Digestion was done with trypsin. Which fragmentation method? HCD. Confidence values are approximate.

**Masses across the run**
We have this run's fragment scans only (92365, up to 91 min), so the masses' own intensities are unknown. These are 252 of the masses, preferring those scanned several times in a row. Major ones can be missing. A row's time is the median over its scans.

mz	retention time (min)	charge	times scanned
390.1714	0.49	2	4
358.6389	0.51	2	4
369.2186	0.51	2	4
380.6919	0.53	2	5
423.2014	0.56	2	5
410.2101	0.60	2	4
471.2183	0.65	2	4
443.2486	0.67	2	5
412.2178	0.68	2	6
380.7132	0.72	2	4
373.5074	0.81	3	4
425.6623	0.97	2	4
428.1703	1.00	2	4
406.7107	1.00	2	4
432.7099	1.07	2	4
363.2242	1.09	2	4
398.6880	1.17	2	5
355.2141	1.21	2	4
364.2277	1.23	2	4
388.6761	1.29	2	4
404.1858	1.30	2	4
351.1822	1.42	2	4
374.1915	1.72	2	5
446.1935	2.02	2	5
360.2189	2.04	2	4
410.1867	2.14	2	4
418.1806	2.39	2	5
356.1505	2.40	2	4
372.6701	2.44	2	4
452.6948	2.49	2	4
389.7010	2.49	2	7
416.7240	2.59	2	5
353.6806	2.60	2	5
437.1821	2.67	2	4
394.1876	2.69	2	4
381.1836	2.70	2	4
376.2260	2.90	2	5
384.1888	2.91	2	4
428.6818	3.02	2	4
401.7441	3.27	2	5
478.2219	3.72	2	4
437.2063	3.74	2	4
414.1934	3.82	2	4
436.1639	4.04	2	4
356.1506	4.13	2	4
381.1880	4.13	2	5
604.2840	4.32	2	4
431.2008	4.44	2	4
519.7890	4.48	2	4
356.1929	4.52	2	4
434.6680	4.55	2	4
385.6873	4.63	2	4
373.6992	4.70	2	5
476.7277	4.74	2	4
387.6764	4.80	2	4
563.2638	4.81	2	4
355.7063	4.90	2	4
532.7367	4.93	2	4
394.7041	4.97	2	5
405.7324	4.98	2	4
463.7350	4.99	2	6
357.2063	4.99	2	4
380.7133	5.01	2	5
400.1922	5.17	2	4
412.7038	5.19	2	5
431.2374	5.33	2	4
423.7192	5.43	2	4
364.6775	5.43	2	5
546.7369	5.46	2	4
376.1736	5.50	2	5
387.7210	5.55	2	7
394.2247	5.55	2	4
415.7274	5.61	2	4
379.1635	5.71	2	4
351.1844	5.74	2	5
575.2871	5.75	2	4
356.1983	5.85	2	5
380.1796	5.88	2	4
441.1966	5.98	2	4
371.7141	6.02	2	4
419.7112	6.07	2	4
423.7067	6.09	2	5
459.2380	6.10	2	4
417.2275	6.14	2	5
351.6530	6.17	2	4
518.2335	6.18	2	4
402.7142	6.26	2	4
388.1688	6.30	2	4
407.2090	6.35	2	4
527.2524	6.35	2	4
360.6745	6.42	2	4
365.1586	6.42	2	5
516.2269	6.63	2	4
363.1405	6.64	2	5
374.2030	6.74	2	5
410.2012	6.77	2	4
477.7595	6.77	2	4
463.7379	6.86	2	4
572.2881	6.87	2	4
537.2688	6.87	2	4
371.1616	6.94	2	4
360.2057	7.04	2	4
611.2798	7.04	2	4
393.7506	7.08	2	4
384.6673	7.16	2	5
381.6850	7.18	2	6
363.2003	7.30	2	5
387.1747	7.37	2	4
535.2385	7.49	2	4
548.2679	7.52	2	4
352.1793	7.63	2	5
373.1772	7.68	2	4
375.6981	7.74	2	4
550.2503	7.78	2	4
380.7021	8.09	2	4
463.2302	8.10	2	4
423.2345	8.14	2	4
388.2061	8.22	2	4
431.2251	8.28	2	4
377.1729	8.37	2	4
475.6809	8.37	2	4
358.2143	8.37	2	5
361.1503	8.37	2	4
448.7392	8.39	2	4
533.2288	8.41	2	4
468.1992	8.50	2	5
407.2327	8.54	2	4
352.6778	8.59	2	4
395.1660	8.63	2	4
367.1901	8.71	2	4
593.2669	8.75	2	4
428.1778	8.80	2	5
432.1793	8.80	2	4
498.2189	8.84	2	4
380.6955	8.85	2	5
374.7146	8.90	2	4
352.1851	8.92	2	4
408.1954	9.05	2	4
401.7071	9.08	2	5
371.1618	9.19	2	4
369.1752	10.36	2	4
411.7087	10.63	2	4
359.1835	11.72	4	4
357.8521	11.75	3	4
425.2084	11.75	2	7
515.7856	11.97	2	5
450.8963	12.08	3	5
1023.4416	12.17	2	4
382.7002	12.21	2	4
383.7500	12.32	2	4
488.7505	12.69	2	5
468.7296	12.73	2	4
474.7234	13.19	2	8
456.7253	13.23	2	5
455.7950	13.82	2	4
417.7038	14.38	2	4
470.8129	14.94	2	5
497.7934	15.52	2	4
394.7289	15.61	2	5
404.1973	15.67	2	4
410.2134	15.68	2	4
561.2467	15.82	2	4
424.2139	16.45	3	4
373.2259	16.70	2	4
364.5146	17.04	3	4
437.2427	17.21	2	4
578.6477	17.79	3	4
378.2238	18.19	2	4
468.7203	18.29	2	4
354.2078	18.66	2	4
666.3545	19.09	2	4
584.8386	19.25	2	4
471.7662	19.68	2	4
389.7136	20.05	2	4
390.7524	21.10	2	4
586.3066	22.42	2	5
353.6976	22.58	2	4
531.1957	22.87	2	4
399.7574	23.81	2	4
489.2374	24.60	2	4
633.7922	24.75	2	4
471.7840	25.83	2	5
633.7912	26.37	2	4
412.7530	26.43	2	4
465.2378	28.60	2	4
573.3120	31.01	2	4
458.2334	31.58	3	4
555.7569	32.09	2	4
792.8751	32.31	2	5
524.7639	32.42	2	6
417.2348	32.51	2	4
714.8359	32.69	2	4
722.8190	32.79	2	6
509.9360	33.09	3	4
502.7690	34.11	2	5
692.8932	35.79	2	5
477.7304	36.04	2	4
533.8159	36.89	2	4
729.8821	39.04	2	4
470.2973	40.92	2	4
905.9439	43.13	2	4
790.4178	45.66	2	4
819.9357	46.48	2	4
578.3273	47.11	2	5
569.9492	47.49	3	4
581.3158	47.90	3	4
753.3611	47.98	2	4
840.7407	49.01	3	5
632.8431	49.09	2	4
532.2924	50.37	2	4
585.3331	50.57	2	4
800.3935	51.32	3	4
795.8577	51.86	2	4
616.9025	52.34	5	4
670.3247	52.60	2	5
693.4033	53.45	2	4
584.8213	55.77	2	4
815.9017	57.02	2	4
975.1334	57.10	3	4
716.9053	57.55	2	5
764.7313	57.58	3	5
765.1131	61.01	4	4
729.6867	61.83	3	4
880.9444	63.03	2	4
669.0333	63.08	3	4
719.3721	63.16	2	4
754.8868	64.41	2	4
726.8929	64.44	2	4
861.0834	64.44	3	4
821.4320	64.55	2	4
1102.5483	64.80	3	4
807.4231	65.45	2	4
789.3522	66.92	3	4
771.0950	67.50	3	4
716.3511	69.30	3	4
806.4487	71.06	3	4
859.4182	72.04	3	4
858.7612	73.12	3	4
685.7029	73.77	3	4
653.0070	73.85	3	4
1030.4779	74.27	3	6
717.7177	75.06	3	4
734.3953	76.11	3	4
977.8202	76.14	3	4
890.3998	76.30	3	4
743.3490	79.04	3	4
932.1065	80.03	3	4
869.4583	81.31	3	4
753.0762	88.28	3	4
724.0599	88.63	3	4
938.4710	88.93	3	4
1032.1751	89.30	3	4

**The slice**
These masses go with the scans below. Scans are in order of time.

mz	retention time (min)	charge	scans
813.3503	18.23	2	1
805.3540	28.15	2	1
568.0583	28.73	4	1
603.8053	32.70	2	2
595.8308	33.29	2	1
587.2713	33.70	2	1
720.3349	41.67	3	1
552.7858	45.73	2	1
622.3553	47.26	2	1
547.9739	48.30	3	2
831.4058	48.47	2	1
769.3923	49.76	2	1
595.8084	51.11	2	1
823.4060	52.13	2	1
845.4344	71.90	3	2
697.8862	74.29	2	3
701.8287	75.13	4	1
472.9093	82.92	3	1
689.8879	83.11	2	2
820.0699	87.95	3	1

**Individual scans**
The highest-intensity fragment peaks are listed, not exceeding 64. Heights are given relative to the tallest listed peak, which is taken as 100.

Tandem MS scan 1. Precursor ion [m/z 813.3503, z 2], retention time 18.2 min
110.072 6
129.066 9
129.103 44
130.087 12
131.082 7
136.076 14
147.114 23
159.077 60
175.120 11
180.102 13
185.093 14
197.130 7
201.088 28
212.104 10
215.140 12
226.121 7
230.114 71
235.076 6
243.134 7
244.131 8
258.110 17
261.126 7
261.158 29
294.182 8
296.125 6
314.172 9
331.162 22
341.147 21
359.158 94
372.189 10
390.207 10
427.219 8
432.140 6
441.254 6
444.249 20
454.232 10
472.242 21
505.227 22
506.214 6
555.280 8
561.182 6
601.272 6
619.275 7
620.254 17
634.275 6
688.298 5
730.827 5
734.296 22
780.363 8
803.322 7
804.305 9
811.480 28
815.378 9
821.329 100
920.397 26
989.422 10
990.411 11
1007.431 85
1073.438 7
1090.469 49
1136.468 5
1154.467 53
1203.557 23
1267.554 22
Likeliest peptide: TGAEIM(+15.99)SVSNDDENK
Estimated confidence: confident, 99%
Alternatives: n/a
Matched peaks: 129.066: internal GA, 129.103: y1-18, 130.087: y1-17, 131.082: a2, 147.114: y1, 159.077: b2, 201.088: internal AE, 212.104: b3-18, 215.140: internal EI-28, 230.114: b3, 235.076: internal M(+15.99)S, 243.134: internal EI, 244.131: y2-17, 258.110: internal GAE, 261.126: internal IM(+15.99), 261.158: y2, 314.172: internal AEI, 331.162: a4, 341.147: b4-18, 359.158: b4, 372.189: y3-18, 432.140: internal SNDD, 444.249: a5, 454.232: b5-18, 472.242: b5, 505.227: y4, 555.280: b6-64, 601.272: b6-18, 619.275: b6, 620.254: y5, 634.275: y11(2+), 688.298: b7-18, 734.296: y6, 803.322: y7-18, 804.305: y7-17, 821.329: y7, 920.397: y8, 989.422: b10-17, 990.411: y9-17, 1007.431: y9, 1090.469: y10-64, 1154.467: y10, 1203.557: y11-64, 1267.554: y11

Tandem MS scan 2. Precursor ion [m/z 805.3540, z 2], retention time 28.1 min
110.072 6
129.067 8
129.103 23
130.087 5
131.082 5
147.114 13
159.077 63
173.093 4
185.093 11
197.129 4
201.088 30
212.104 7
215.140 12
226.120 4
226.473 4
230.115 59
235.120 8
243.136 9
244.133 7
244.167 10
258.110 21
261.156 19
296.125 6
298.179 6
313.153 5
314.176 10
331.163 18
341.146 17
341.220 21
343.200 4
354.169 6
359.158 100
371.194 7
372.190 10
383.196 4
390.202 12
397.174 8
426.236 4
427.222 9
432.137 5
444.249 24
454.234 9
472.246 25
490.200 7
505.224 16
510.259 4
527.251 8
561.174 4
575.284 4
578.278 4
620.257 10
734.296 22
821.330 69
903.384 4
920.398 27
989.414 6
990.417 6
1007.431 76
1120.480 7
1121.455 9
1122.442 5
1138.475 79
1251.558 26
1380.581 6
Against scan 1, this peptide measures about 15.99 Da lighter. Recurring here: that scan's y1, y2, y4, y5, y6, y7, y8 and y9. Shifted by that mass: that scan's y10 to 1138.475, y11 to 1251.558.
Likeliest peptide: TGAEIMSVSNDDENK
Estimated confidence: confident, 99%
Alternatives: n/a
Matched peaks: 129.067: internal GA, 129.103: y1-18, 130.087: y1-17, 131.082: a2, 147.114: y1, 159.077: b2, 173.093: internal AE-28, 201.088: internal AE, 212.104: b3-18, 215.140: internal EI-28, 230.115: b3, 243.136: internal EI, 244.133: y2-17, 258.110: internal GAE, 261.156: y2, 331.163: a4, 341.146: b4-18, 359.158: b4, 371.194: internal GAEI, 372.190: y3-18, 390.202: y3, 432.137: internal SNDD, 444.249: a5, 454.234: b5-18, 472.246: b5, 505.224: y4, 620.257: y5, 734.296: y6, 821.330: y7, 903.384: y8-17, 920.398: y8, 989.414: y9-18, 990.417: y9-17, 1007.431: y9, 1121.455: y10-17, 1138.475: y10, 1251.558: y11

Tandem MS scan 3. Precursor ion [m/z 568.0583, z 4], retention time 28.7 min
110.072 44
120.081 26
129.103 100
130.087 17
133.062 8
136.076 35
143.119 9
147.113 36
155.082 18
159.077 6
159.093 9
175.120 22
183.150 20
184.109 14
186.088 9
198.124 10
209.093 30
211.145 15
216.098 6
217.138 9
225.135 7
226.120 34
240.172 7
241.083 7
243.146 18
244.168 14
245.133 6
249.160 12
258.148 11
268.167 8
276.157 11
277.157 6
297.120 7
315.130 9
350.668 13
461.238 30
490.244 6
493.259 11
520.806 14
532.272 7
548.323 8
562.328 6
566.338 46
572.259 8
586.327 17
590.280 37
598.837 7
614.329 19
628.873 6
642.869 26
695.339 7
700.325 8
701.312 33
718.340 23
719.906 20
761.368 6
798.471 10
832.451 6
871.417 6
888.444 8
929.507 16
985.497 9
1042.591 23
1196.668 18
Likeliest peptide: NKPIILSHHMLPGLQEGQEK
Estimated confidence: confident, 99%
Alternatives: n/a
Matched peaks: 110.072: imm(H), 129.103: y1-18, 130.087: y1-17, 147.113: y1, 155.082: internal PG, 183.150: internal PI-28, 186.088: internal GQ, 211.145: internal PI, 217.138: internal ML-28, 225.135: b2-18, 226.120: b2-17, 243.146: b2, 245.133: internal ML, 258.148: y2-18, 268.167: internal LPG, 276.157: y2, 297.120: internal QEG-18, 315.130: internal QEG, 350.668: y6-18(2+), 461.238: y4, 493.259: y9(2+), 520.806: b9(2+), 586.327: b10(2+), 590.280: y5, 642.869: b11(2+), 700.325: y6-18, 701.312: y6-17, 718.340: y6, 719.906: b13(2+), 871.417: y8-17, 888.444: y8, 985.497: y9

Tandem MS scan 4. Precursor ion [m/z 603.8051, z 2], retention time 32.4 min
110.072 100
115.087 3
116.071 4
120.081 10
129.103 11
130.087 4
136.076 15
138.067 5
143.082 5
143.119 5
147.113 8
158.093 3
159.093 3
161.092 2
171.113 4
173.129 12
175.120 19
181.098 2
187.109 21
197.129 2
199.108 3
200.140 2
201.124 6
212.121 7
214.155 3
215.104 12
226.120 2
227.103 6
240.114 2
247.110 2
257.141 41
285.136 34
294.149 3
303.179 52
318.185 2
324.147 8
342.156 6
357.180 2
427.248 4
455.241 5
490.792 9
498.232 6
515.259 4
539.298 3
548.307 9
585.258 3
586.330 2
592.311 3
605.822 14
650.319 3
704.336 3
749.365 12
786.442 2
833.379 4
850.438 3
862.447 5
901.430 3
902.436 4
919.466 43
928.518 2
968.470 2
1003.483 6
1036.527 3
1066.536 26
Likeliest peptide: DVAATVEQVM(+15.99)K
Estimated confidence: fairly confident, 90%
Alternatives: n/a
Matched peaks: 129.103: y1-18, 130.087: y1-17, 147.113: y1, 187.109: a2, 215.104: b2, 294.149: y2, 357.180: b4, 650.319: y5, 786.442: y7-64, 850.438: y7, 928.518: y9-64
Probably mixed in: HFGLFSPDQR [z=2] - 175.120: y1, 285.136: b2, 303.179: y2, 342.156: b3, 455.241: b4, 515.259: y4, 749.365: y6, 862.447: y7, 901.430: b8, 919.466: y8, 1066.536: y9

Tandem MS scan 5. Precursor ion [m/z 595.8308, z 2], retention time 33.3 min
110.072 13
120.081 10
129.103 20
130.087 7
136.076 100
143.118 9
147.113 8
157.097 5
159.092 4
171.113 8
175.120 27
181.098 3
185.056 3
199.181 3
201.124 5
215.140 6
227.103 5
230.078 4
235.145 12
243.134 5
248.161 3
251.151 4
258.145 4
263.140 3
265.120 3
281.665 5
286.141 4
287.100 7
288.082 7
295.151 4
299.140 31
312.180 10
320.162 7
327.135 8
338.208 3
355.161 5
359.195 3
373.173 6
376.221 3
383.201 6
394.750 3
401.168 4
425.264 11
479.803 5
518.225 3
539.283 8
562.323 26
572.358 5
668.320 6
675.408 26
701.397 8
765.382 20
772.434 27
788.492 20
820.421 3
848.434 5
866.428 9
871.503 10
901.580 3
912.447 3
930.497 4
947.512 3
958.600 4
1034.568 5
Likeliest peptide: GVYVAEQGLVR
Estimated confidence: confident, 99%
Alternatives: n/a
Matched peaks: 129.103: a2, 136.076: imm(Y), 157.097: b2, 175.120: y1, 320.162: b3, 572.358: y5, 701.397: y6, 772.434: y7, 871.503: y8, 1034.568: y9

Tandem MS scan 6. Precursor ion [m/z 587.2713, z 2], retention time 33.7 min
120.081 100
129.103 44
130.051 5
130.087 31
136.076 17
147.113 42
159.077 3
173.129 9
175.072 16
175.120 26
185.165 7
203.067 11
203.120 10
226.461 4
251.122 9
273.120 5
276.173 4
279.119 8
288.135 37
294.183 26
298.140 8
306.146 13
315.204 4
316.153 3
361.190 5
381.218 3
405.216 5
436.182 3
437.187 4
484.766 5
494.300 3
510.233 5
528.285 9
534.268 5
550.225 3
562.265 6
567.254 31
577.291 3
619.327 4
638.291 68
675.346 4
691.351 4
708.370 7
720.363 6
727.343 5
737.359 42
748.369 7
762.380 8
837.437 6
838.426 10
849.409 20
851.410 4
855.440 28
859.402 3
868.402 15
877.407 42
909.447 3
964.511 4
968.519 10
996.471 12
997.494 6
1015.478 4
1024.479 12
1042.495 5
Likeliest peptide: GTFMVAGGYDR
Estimated confidence: confident, 99%
Alternatives: n/a
Matched peaks: 120.081: imm(F), 136.076: imm(Y), 159.077: b2, 175.120: y1, 251.122: internal FM-28, 273.120: y2-17, 279.119: internal FM, 288.135: b3-18, 306.146: b3, 436.182: y3-17, 437.187: b4, 510.233: y4, 550.225: y5-17, 567.254: y5, 638.291: y6, 737.359: y7, 868.402: y8, 1015.478: y9
Probably mixed in: DSIFREEFK [z=2] - 147.113: y1, 203.067: b2, 294.183: y2, 316.153: b3, 708.370: y5, 748.369: b6, 855.440: y6, 877.407: b7, 968.519: y7, 1024.479: b8

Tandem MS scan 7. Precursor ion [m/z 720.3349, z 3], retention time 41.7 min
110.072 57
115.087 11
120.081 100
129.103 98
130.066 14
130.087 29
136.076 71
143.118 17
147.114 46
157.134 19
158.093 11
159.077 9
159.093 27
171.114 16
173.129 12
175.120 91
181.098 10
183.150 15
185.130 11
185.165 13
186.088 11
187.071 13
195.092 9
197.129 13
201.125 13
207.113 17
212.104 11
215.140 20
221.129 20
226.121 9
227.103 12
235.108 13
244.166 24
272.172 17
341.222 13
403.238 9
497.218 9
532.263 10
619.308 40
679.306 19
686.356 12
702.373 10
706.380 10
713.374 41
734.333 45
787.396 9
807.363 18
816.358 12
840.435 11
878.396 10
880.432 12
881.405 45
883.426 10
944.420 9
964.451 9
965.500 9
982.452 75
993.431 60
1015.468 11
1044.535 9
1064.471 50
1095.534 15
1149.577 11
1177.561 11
Likeliest peptide: ERYTEQADAITFDSEIDR
Estimated confidence: confident, 99%
Alternatives: n/a
Matched peaks: 120.081: imm(F), 136.076: imm(Y), 157.134: internal AI-28, 158.093: y1-17, 159.077: internal AD-28, 175.120: y1, 185.130: internal AI, 187.071: internal AD, 197.129: internal IT-18, 215.140: internal IT, 403.238: y3, 497.218: b8(2+), 532.263: y4, 619.308: y5, 679.306: b5, 734.333: y6, 807.363: b6, 878.396: b7, 881.405: y7, 964.451: y8-18, 982.452: y8, 993.431: b8, 1015.468: y17(2+), 1064.471: b9, 1095.534: y9, 1177.561: b10

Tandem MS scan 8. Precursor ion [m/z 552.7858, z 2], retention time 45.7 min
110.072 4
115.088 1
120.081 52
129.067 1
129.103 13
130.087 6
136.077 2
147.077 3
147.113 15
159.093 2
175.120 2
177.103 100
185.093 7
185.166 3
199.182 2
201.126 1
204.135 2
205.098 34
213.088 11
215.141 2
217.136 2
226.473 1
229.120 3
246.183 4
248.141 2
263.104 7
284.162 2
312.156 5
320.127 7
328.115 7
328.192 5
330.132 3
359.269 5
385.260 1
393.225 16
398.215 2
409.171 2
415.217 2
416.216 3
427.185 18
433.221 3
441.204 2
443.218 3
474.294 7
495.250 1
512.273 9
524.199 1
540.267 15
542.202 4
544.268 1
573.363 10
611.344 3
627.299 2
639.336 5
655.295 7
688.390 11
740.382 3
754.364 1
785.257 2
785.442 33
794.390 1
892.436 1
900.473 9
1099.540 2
Likeliest peptide: GFDPDVDLVK
Estimated confidence: fairly confident, 90%
Alternatives: n/a
Matched peaks: 120.081: imm(F), 129.103: y1-18, 130.087: y1-17, 147.113: y1, 177.103: a2, 185.093: internal DP-28, 201.126: internal DL-28, 205.098: b2, 213.088: internal DP, 229.120: internal DL, 246.183: y2, 263.104: internal FD, 312.156: internal PDV, 320.127: b3, 328.115: internal DPD, 330.132: internal DVD, 359.269: y3, 393.225: y7(2+), 427.185: internal DPDV, 443.218: internal DVDL, 474.294: y4, 540.267: internal PDVDL, 544.268: prec-17(2+), 573.363: y5, 639.336: internal PDVDLV, 688.390: y6, 785.442: y7, 900.473: y8

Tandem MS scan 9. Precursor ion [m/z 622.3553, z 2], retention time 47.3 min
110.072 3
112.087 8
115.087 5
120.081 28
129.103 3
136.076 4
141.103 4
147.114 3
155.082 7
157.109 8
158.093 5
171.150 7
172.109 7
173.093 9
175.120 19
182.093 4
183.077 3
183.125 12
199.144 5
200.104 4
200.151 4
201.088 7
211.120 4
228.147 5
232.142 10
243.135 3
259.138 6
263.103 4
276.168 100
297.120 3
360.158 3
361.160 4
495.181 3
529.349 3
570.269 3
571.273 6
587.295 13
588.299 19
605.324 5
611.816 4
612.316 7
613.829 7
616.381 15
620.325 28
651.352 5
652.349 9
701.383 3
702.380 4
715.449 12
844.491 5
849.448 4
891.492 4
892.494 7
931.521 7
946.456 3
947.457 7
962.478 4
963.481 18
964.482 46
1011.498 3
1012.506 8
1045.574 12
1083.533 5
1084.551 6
Likeliest peptide: VVAAALNPVDFK
Estimated confidence: fairly confident, 90%
Alternatives: n/a
Matched peaks: 120.081: imm(F), 129.103: y1-18, 147.114: y1, 171.150: a2, 199.144: b2, 588.299: y5-17, 605.324: y5, 1045.574: y10

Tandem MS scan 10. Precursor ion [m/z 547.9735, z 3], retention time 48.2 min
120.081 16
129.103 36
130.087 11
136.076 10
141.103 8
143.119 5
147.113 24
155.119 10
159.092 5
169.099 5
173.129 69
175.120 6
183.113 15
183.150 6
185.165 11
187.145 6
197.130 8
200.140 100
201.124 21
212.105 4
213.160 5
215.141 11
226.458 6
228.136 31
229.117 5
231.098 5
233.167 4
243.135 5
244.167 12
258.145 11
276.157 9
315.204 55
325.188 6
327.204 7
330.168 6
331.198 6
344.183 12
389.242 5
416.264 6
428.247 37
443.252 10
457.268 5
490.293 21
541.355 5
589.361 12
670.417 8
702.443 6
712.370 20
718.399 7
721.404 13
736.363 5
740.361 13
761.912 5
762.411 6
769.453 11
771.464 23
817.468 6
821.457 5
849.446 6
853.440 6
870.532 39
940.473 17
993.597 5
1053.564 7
Likeliest peptide: SLERPELDLVTLEK
Estimated confidence: confident, 99%
Alternatives: n/a
Matched peaks: 129.103: y1-18, 130.087: y1-17, 147.113: y1, 173.129: a2, 183.113: b2-18, 201.124: b2, 258.145: y2-18, 276.157: y2, 330.168: b3, 344.183: internal TLE, 389.242: y3, 443.252: internal VTLE, 457.268: y8-17(2+), 490.293: y4, 589.361: y5, 702.443: y6, 712.370: b6, 721.404: y12(2+), 817.468: y7, 821.457: prec(2+), 940.473: b8, 1053.564: b9

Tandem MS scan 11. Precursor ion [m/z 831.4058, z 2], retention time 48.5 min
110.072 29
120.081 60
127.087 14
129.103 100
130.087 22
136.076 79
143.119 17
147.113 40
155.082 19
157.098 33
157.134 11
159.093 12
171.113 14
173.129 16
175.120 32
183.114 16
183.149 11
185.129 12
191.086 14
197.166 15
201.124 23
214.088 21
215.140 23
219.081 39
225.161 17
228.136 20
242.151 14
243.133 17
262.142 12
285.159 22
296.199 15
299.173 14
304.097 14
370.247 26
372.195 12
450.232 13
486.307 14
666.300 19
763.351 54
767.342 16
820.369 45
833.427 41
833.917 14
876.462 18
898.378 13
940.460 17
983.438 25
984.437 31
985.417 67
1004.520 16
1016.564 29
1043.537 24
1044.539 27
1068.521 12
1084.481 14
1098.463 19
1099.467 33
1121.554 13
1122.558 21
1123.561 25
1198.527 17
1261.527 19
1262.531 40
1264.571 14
Likeliest peptide: M(+15.99)AGPSADPHFFLLDK
Estimated confidence: fairly confident, 90%
Alternatives: n/a
Matched peaks: 110.072: imm(H), 120.081: imm(F), 129.103: y1-18, 130.087: y1-17, 147.113: y1, 155.082: b2-64, 191.086: a2, 219.081: b2, 262.142: y2, 1016.564: y8

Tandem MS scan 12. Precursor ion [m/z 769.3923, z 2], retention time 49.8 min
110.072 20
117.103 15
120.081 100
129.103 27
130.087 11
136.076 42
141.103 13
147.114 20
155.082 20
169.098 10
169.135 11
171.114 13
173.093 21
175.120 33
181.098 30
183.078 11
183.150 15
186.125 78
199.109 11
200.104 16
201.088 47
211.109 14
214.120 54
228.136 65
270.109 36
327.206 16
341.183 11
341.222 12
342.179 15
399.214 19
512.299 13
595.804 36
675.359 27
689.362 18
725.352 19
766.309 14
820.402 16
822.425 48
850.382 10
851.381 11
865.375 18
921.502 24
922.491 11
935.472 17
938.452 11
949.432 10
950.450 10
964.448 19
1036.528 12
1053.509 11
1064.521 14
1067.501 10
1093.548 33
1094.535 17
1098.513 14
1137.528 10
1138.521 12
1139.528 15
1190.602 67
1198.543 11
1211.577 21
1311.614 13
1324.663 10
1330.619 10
Likeliest peptide: NVIFEADSDSVLTK
Estimated confidence: fairly confident, 90%
Alternatives: n/a
Matched peaks: 120.081: imm(F), 129.103: y1-18, 130.087: y1-17, 147.114: y1, 186.125: a2, 214.120: b2, 327.206: b3, 935.472: y9, 1064.521: y10, 1211.577: y11, 1324.663: y12
Probably mixed in: EAFPGDVFYLHSR [z=2] - 175.120: y1, 201.088: b2, 399.214: y3, 512.299: y4, 675.359: y5, 822.425: y6, 921.502: y7, 1036.528: y8, 1093.548: y9, 1190.602: y10

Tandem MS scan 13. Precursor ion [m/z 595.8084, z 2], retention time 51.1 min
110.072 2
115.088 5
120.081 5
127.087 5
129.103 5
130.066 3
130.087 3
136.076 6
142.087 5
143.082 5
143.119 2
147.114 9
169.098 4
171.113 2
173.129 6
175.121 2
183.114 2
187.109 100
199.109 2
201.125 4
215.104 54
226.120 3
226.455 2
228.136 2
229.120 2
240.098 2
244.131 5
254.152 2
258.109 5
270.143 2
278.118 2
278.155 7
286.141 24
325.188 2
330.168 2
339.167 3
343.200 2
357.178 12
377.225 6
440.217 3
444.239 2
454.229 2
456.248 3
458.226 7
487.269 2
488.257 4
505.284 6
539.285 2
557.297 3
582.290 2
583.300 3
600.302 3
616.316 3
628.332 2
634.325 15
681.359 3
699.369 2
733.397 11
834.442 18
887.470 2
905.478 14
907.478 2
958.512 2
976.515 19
Compared with scan 4, the neutral mass is about 15.99 Da lighter. Recurring here: that scan's b2, b4 and y1. Shifted by that mass: scan 4's y2 to 278.155, y5 to 634.325, y7 to 834.442.
Likeliest peptide: DVAATVEQVMK
Estimated confidence: confident, 99%
Alternatives: n/a
Matched peaks: 115.088: internal AA-28, 129.103: y1-18, 130.087: y1-17, 143.082: internal AA, 143.119: internal VA-28, 147.114: y1, 171.113: internal VA, 173.129: internal TV-28, 183.114: internal TV-18, 187.109: a2, 201.125: internal TV, 215.104: b2, 226.120: internal AAT-18, 228.136: internal QV, 229.120: internal VE, 240.098: internal EQ-18, 244.131: internal AAT, 258.109: internal EQ, 278.155: y2, 286.141: b3, 330.168: internal TVE, 339.167: b4-18, 343.200: internal VAAT, 357.178: b4, 377.225: y3, 440.217: b5-18, 444.239: y8-18(2+), 456.248: internal VEQV, 458.226: b5, 487.269: y4-18, 488.257: y4-17, 505.284: y4, 539.285: b6-18, 557.297: b6, 616.316: y5-18, 634.325: y5, 733.397: y6, 834.442: y7, 887.470: y8-18, 905.478: y8, 958.512: y9-18, 976.515: y9

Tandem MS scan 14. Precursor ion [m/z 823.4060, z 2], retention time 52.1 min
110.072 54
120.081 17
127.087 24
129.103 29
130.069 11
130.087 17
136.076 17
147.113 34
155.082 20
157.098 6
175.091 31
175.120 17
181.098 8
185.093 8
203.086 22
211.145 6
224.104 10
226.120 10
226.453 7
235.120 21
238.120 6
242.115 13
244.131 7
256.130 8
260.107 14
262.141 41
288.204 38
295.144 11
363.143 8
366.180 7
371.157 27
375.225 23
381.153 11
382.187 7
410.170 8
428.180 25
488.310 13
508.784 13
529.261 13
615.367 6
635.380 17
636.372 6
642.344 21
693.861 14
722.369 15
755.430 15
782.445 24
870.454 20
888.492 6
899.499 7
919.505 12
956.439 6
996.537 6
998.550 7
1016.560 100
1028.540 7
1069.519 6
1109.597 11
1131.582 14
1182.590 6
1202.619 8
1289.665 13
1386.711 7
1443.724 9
Compared with scan 11, the neutral mass is about 16.00 Da lighter. The peaks in common include that scan's y1, y2 and y8. Moved by the same mass: scan 11's b2 to 203.086.
Likeliest peptide: MAGPSADPHFFLLDK
Estimated confidence: confident, 99%
Alternatives: n/a
Matched peaks: 110.072: imm(H), 120.081: imm(F), 127.087: internal GP-28, 129.103: y1-18, 130.087: y1-17, 147.113: y1, 155.082: internal GP, 157.098: internal PS-28, 175.091: a2, 185.093: internal PS, 203.086: b2, 224.104: internal GPS-18, 226.120: internal AGP, 235.120: internal PH, 238.120: internal PSA-18, 242.115: internal GPS, 244.131: y2-18, 256.130: internal PSA, 260.107: b3, 262.141: y2, 295.144: internal FF, 371.157: internal PSAD, 375.225: y3, 382.187: internal PHF, 488.310: y4, 508.784: y8(2+), 529.261: internal PHFF, 635.380: y5, 642.344: internal PHFFL, 693.861: y12(2+), 722.369: y13(2+), 755.430: internal PHFFLL, 782.445: y6, 919.505: y7, 998.550: y8-18, 1016.560: y8, 1131.582: y9, 1202.619: y10, 1289.665: y11, 1386.711: y12, 1443.724: y13

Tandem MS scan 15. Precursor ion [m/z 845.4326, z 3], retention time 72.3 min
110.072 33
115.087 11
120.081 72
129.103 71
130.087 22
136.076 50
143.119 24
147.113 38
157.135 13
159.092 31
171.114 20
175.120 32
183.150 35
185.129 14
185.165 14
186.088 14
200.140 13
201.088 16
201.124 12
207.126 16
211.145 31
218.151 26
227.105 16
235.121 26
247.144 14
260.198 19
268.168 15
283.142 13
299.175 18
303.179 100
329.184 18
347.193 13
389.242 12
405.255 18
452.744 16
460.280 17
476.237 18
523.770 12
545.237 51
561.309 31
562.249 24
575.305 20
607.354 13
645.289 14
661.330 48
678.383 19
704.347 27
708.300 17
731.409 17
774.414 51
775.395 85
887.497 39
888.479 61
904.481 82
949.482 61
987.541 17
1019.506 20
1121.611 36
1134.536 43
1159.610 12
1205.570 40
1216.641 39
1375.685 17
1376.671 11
Likeliest peptide: KIYPGGAFDPLGLADDPEAFAELK
Estimated confidence: confident, 99%
Alternatives: n/a
Matched peaks: 120.081: imm(F), 129.103: y1-18, 130.087: y1-17, 136.076: imm(Y), 147.113: y1, 186.088: internal GGA, 260.198: y2, 268.168: internal PLG, 283.142: internal PGGA, 389.242: y3, 405.255: b3, 452.744: y8(2+), 460.280: y4, 523.770: b10(2+), 545.237: internal PGGAFD, 607.354: y5, 645.289: internal PEAFAE, 678.383: y6, 904.481: y8, 949.482: b9, 1019.506: y9, 1134.536: y10, 1159.610: b11, 1205.570: y11, 1216.641: b12, 1375.685: y13

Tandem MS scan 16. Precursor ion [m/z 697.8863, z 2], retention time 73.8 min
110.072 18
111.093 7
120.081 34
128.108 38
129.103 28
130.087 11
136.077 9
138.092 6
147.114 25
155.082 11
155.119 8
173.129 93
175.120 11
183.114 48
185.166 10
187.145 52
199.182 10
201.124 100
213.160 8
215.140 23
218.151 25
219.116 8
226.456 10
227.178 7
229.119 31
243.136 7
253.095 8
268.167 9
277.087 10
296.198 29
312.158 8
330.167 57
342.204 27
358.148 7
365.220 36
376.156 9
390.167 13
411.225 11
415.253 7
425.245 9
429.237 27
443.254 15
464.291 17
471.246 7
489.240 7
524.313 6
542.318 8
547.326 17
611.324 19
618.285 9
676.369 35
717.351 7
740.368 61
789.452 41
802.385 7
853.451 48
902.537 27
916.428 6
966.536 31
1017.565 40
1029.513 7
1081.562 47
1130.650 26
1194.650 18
Likeliest peptide: VTLDLLEM(+15.99)VFAK
Estimated confidence: tentative, 40%
Alternatives: VTLDLIEM(+15.99)VFAK, tentative, 40%; VTIDLLEM(+15.99)VFAK, doubtful, 15%
The sequence fits with Ile and with Leu.
Matched peaks (top candidate): 120.081: imm(F), 129.103: y1-18, 130.087: y1-17, 147.114: y1, 173.129: a2, 183.114: b2-18, 187.145: internal TL-28, 199.182: internal LL-28, 201.124: b2, 215.140: internal TL, 218.151: y2, 227.178: internal LL, 229.119: internal LD, 243.136: internal LE, 277.087: internal EM(+15.99), 296.198: b3-18, 312.158: internal TLD-18, 330.167: internal TLD, 342.204: internal LDL, 358.148: internal EM(+15.99)V-18, 365.220: y3, 376.156: internal EM(+15.99)V, 411.225: b4-18, 429.237: b4, 443.254: internal TLDL, 464.291: y4, 471.246: internal DLLE, 489.240: internal LEM(+15.99)V, 524.313: b5-18, 542.318: b5, 547.326: y5-64, 611.324: y5, 676.369: y6-64, 740.368: y6, 789.452: y7-64, 853.451: y7, 902.537: y8-64, 966.536: y8, 1017.565: y9-64, 1081.562: y9, 1130.650: y10-64, 1194.650: y10

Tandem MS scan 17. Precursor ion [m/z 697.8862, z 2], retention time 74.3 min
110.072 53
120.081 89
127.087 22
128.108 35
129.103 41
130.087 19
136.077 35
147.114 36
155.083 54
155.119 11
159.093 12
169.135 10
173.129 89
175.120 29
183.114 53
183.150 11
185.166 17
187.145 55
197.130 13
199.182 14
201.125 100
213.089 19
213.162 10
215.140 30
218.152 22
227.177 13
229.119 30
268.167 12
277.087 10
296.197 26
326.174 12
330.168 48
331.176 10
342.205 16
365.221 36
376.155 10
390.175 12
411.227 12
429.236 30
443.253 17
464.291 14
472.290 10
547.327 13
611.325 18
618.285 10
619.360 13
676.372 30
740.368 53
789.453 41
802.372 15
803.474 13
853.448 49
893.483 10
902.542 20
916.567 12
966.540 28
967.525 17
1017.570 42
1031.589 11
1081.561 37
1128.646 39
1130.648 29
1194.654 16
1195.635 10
Likeliest peptide: VTLDLLEM(+15.99)VFAK
Estimated confidence: tentative, 40%
Alternatives: VTLDLIEM(+15.99)VFAK, tentative, 40%; VTIDLLEM(+15.99)VFAK, doubtful, 15%
The sequence fits with Ile and with Leu.
Matched peaks (top candidate): 120.081: imm(F), 129.103: y1-18, 130.087: y1-17, 147.114: y1, 173.129: a2, 183.114: b2-18, 187.145: internal TL-28, 197.130: internal TL-18, 199.182: internal LL-28, 201.125: b2, 215.140: internal TL, 218.152: y2, 227.177: internal LL, 229.119: internal LD, 277.087: internal EM(+15.99), 296.197: b3-18, 330.168: internal TLD, 342.205: internal LDL, 365.221: y3, 376.155: internal EM(+15.99)V, 390.175: internal LEM(+15.99), 411.227: b4-18, 429.236: b4, 443.253: internal TLDL, 464.291: y4, 547.327: y5-64, 611.325: y5, 676.372: y6-64, 740.368: y6, 789.453: y7-64, 853.448: y7, 902.542: y8-64, 966.540: y8, 1017.570: y9-64, 1081.561: y9, 1130.648: y10-64, 1194.654: y10

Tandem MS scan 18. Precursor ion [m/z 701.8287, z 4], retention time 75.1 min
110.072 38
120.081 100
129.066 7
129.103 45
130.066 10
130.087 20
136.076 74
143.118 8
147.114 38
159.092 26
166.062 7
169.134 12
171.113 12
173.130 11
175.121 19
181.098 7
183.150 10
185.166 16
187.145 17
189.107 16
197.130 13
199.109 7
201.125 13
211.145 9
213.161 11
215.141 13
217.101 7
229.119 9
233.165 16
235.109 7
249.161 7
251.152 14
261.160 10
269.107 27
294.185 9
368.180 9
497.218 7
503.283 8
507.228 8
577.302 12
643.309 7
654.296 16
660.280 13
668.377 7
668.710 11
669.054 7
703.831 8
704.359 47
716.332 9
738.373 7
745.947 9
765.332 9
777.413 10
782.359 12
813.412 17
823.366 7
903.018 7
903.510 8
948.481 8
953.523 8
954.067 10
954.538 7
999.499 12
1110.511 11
Likeliest peptide: MHVEYYQMLVHLFETTQFDNMK
Estimated confidence: fairly confident, 90%
Alternatives: n/a
Matched peaks: 110.072: imm(H), 120.081: imm(F), 129.103: y1-18, 130.087: y1-17, 136.076: imm(Y), 147.114: y1, 269.107: b2, 368.180: b3, 497.218: b4, 507.228: y4, 654.296: y5, 660.280: b5, 716.332: b11(2+), 765.332: y6-17, 782.359: y6

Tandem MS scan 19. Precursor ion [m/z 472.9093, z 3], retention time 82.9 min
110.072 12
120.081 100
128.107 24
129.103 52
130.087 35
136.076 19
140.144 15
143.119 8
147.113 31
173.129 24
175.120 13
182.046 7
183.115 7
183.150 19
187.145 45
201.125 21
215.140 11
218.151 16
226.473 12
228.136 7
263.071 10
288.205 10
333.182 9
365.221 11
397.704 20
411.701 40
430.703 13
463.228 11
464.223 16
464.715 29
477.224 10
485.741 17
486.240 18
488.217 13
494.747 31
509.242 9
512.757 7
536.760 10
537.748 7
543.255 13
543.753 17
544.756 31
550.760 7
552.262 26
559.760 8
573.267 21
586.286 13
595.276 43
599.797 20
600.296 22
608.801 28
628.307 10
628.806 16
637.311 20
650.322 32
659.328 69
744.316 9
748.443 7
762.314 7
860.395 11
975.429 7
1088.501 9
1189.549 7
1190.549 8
Likeliest peptide: VTLDLLEMVFAK + a calcium ion in place of two protons (+37.947 Da) (site open)
Estimated confidence: tentative, 40%
Alternatives: VTLDLIEMVFAK, carrying a calcium ion in place of two protons (+37.947 Da) at an undetermined site, tentative, 40%; VTIDLLEMVFAK plus a calcium ion in place of two protons (+37.947 Da), site not determined, doubtful, 5%
The sequence fits with Ile and with Leu.
Matched peaks (top candidate): 120.081: imm(F), 129.103: y1-18, 130.087: y1-17, 147.113: y1, 173.129: a2, 183.115: y3(2+), 187.145: internal TL-28, 201.125: b2, 215.140: internal TL, 218.151: y2, 365.221: y3, 485.741: y8-18(2+), 486.240: y8-17(2+), 494.747: y8(2+), 543.255: y9-18(2+), 543.753: y9-17(2+), 552.262: y9(2+), 599.797: y10-18(2+), 600.296: y10-17(2+), 608.801: y10(2+), 650.322: y11-18(2+), 659.328: y11(2+), 744.316: y6-18, 762.314: y6

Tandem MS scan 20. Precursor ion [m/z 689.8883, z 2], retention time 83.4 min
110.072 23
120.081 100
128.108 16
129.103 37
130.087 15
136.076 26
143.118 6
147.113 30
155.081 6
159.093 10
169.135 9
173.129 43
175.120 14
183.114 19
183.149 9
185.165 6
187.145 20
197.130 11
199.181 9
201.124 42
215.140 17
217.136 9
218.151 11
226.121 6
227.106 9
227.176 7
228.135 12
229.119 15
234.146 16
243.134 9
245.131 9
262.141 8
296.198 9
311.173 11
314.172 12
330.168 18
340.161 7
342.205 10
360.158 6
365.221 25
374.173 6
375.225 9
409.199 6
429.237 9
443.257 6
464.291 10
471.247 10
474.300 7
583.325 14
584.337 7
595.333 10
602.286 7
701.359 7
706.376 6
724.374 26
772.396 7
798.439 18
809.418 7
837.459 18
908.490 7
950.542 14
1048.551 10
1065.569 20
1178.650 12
Likeliest peptide: VTLDLLEMVFAK
Estimated confidence: tentative, 40%
Alternatives: VTLDLIEMVFAK, tentative, 40%; VTIDLLEMVFAK, doubtful, 15%
The sequence fits with Ile and with Leu.
Matched peaks (top candidate): 120.081: imm(F), 129.103: y1-18, 130.087: y1-17, 147.113: y1, 173.129: a2, 183.114: b2-18, 187.145: internal TL-28, 197.130: internal TL-18, 199.181: internal LL-28, 201.124: b2, 215.140: internal TL, 218.151: y2, 227.176: internal LL, 229.119: internal LD, 243.134: internal LE, 296.198: b3-18, 330.168: internal TLD, 342.205: internal LDL, 360.158: internal EMV, 365.221: y3, 429.237: b4, 464.291: y4, 471.247: internal DLLE, 595.333: y5, 724.374: y6, 837.459: y7, 950.542: y8, 1048.551: y9-17, 1065.569: y9, 1178.650: y10

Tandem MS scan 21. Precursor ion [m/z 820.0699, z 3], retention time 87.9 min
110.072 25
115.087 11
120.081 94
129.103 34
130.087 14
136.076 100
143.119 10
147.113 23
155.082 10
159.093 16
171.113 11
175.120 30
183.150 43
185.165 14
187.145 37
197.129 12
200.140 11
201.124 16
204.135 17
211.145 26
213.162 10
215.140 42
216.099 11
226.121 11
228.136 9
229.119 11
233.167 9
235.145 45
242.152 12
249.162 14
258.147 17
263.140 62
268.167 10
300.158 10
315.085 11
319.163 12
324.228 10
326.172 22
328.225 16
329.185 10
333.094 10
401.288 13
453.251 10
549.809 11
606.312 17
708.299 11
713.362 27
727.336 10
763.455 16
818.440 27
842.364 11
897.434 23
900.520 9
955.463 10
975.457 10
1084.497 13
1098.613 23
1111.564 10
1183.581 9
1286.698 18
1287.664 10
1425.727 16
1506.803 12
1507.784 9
Likeliest peptide: no peptide assigned

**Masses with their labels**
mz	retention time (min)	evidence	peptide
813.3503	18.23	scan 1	TGAEIM(+15.99)SVSNDDENK
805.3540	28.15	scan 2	TGAEIMSVSNDDENK
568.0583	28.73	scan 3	NKPIILSHHMLPGLQEGQEK
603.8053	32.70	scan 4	DVAATVEQVM(+15.99)K
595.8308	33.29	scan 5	GVYVAEQGLVR
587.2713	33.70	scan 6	GTFMVAGGYDR
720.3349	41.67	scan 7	ERYTEQADAITFDSEIDR
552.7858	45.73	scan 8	GFDPDVDLVK
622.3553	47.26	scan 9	VVAAALNPVDFK
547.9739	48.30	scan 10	SLERPELDLVTLEK
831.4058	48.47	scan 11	M(+15.99)AGPSADPHFFLLDK
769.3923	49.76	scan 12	NVIFEADSDSVLTK
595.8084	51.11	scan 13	DVAATVEQVMK
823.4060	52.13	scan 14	MAGPSADPHFFLLDK
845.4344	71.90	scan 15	KIYPGGAFDPLGLADDPEAFAELK
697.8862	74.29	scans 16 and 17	VTLDLLEM(+15.99)VFAK (I or L uncertain)
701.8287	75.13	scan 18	MHVEYYQMLVHLFETTQFDNMK
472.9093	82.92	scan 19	VTLDLLEMVFAK, carrying a calcium ion in place of two protons (+37.947 Da) at an undetermined site (I or L uncertain)
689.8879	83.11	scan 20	VTLDLLEMVFAK (I or L uncertain)
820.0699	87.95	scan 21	unassigned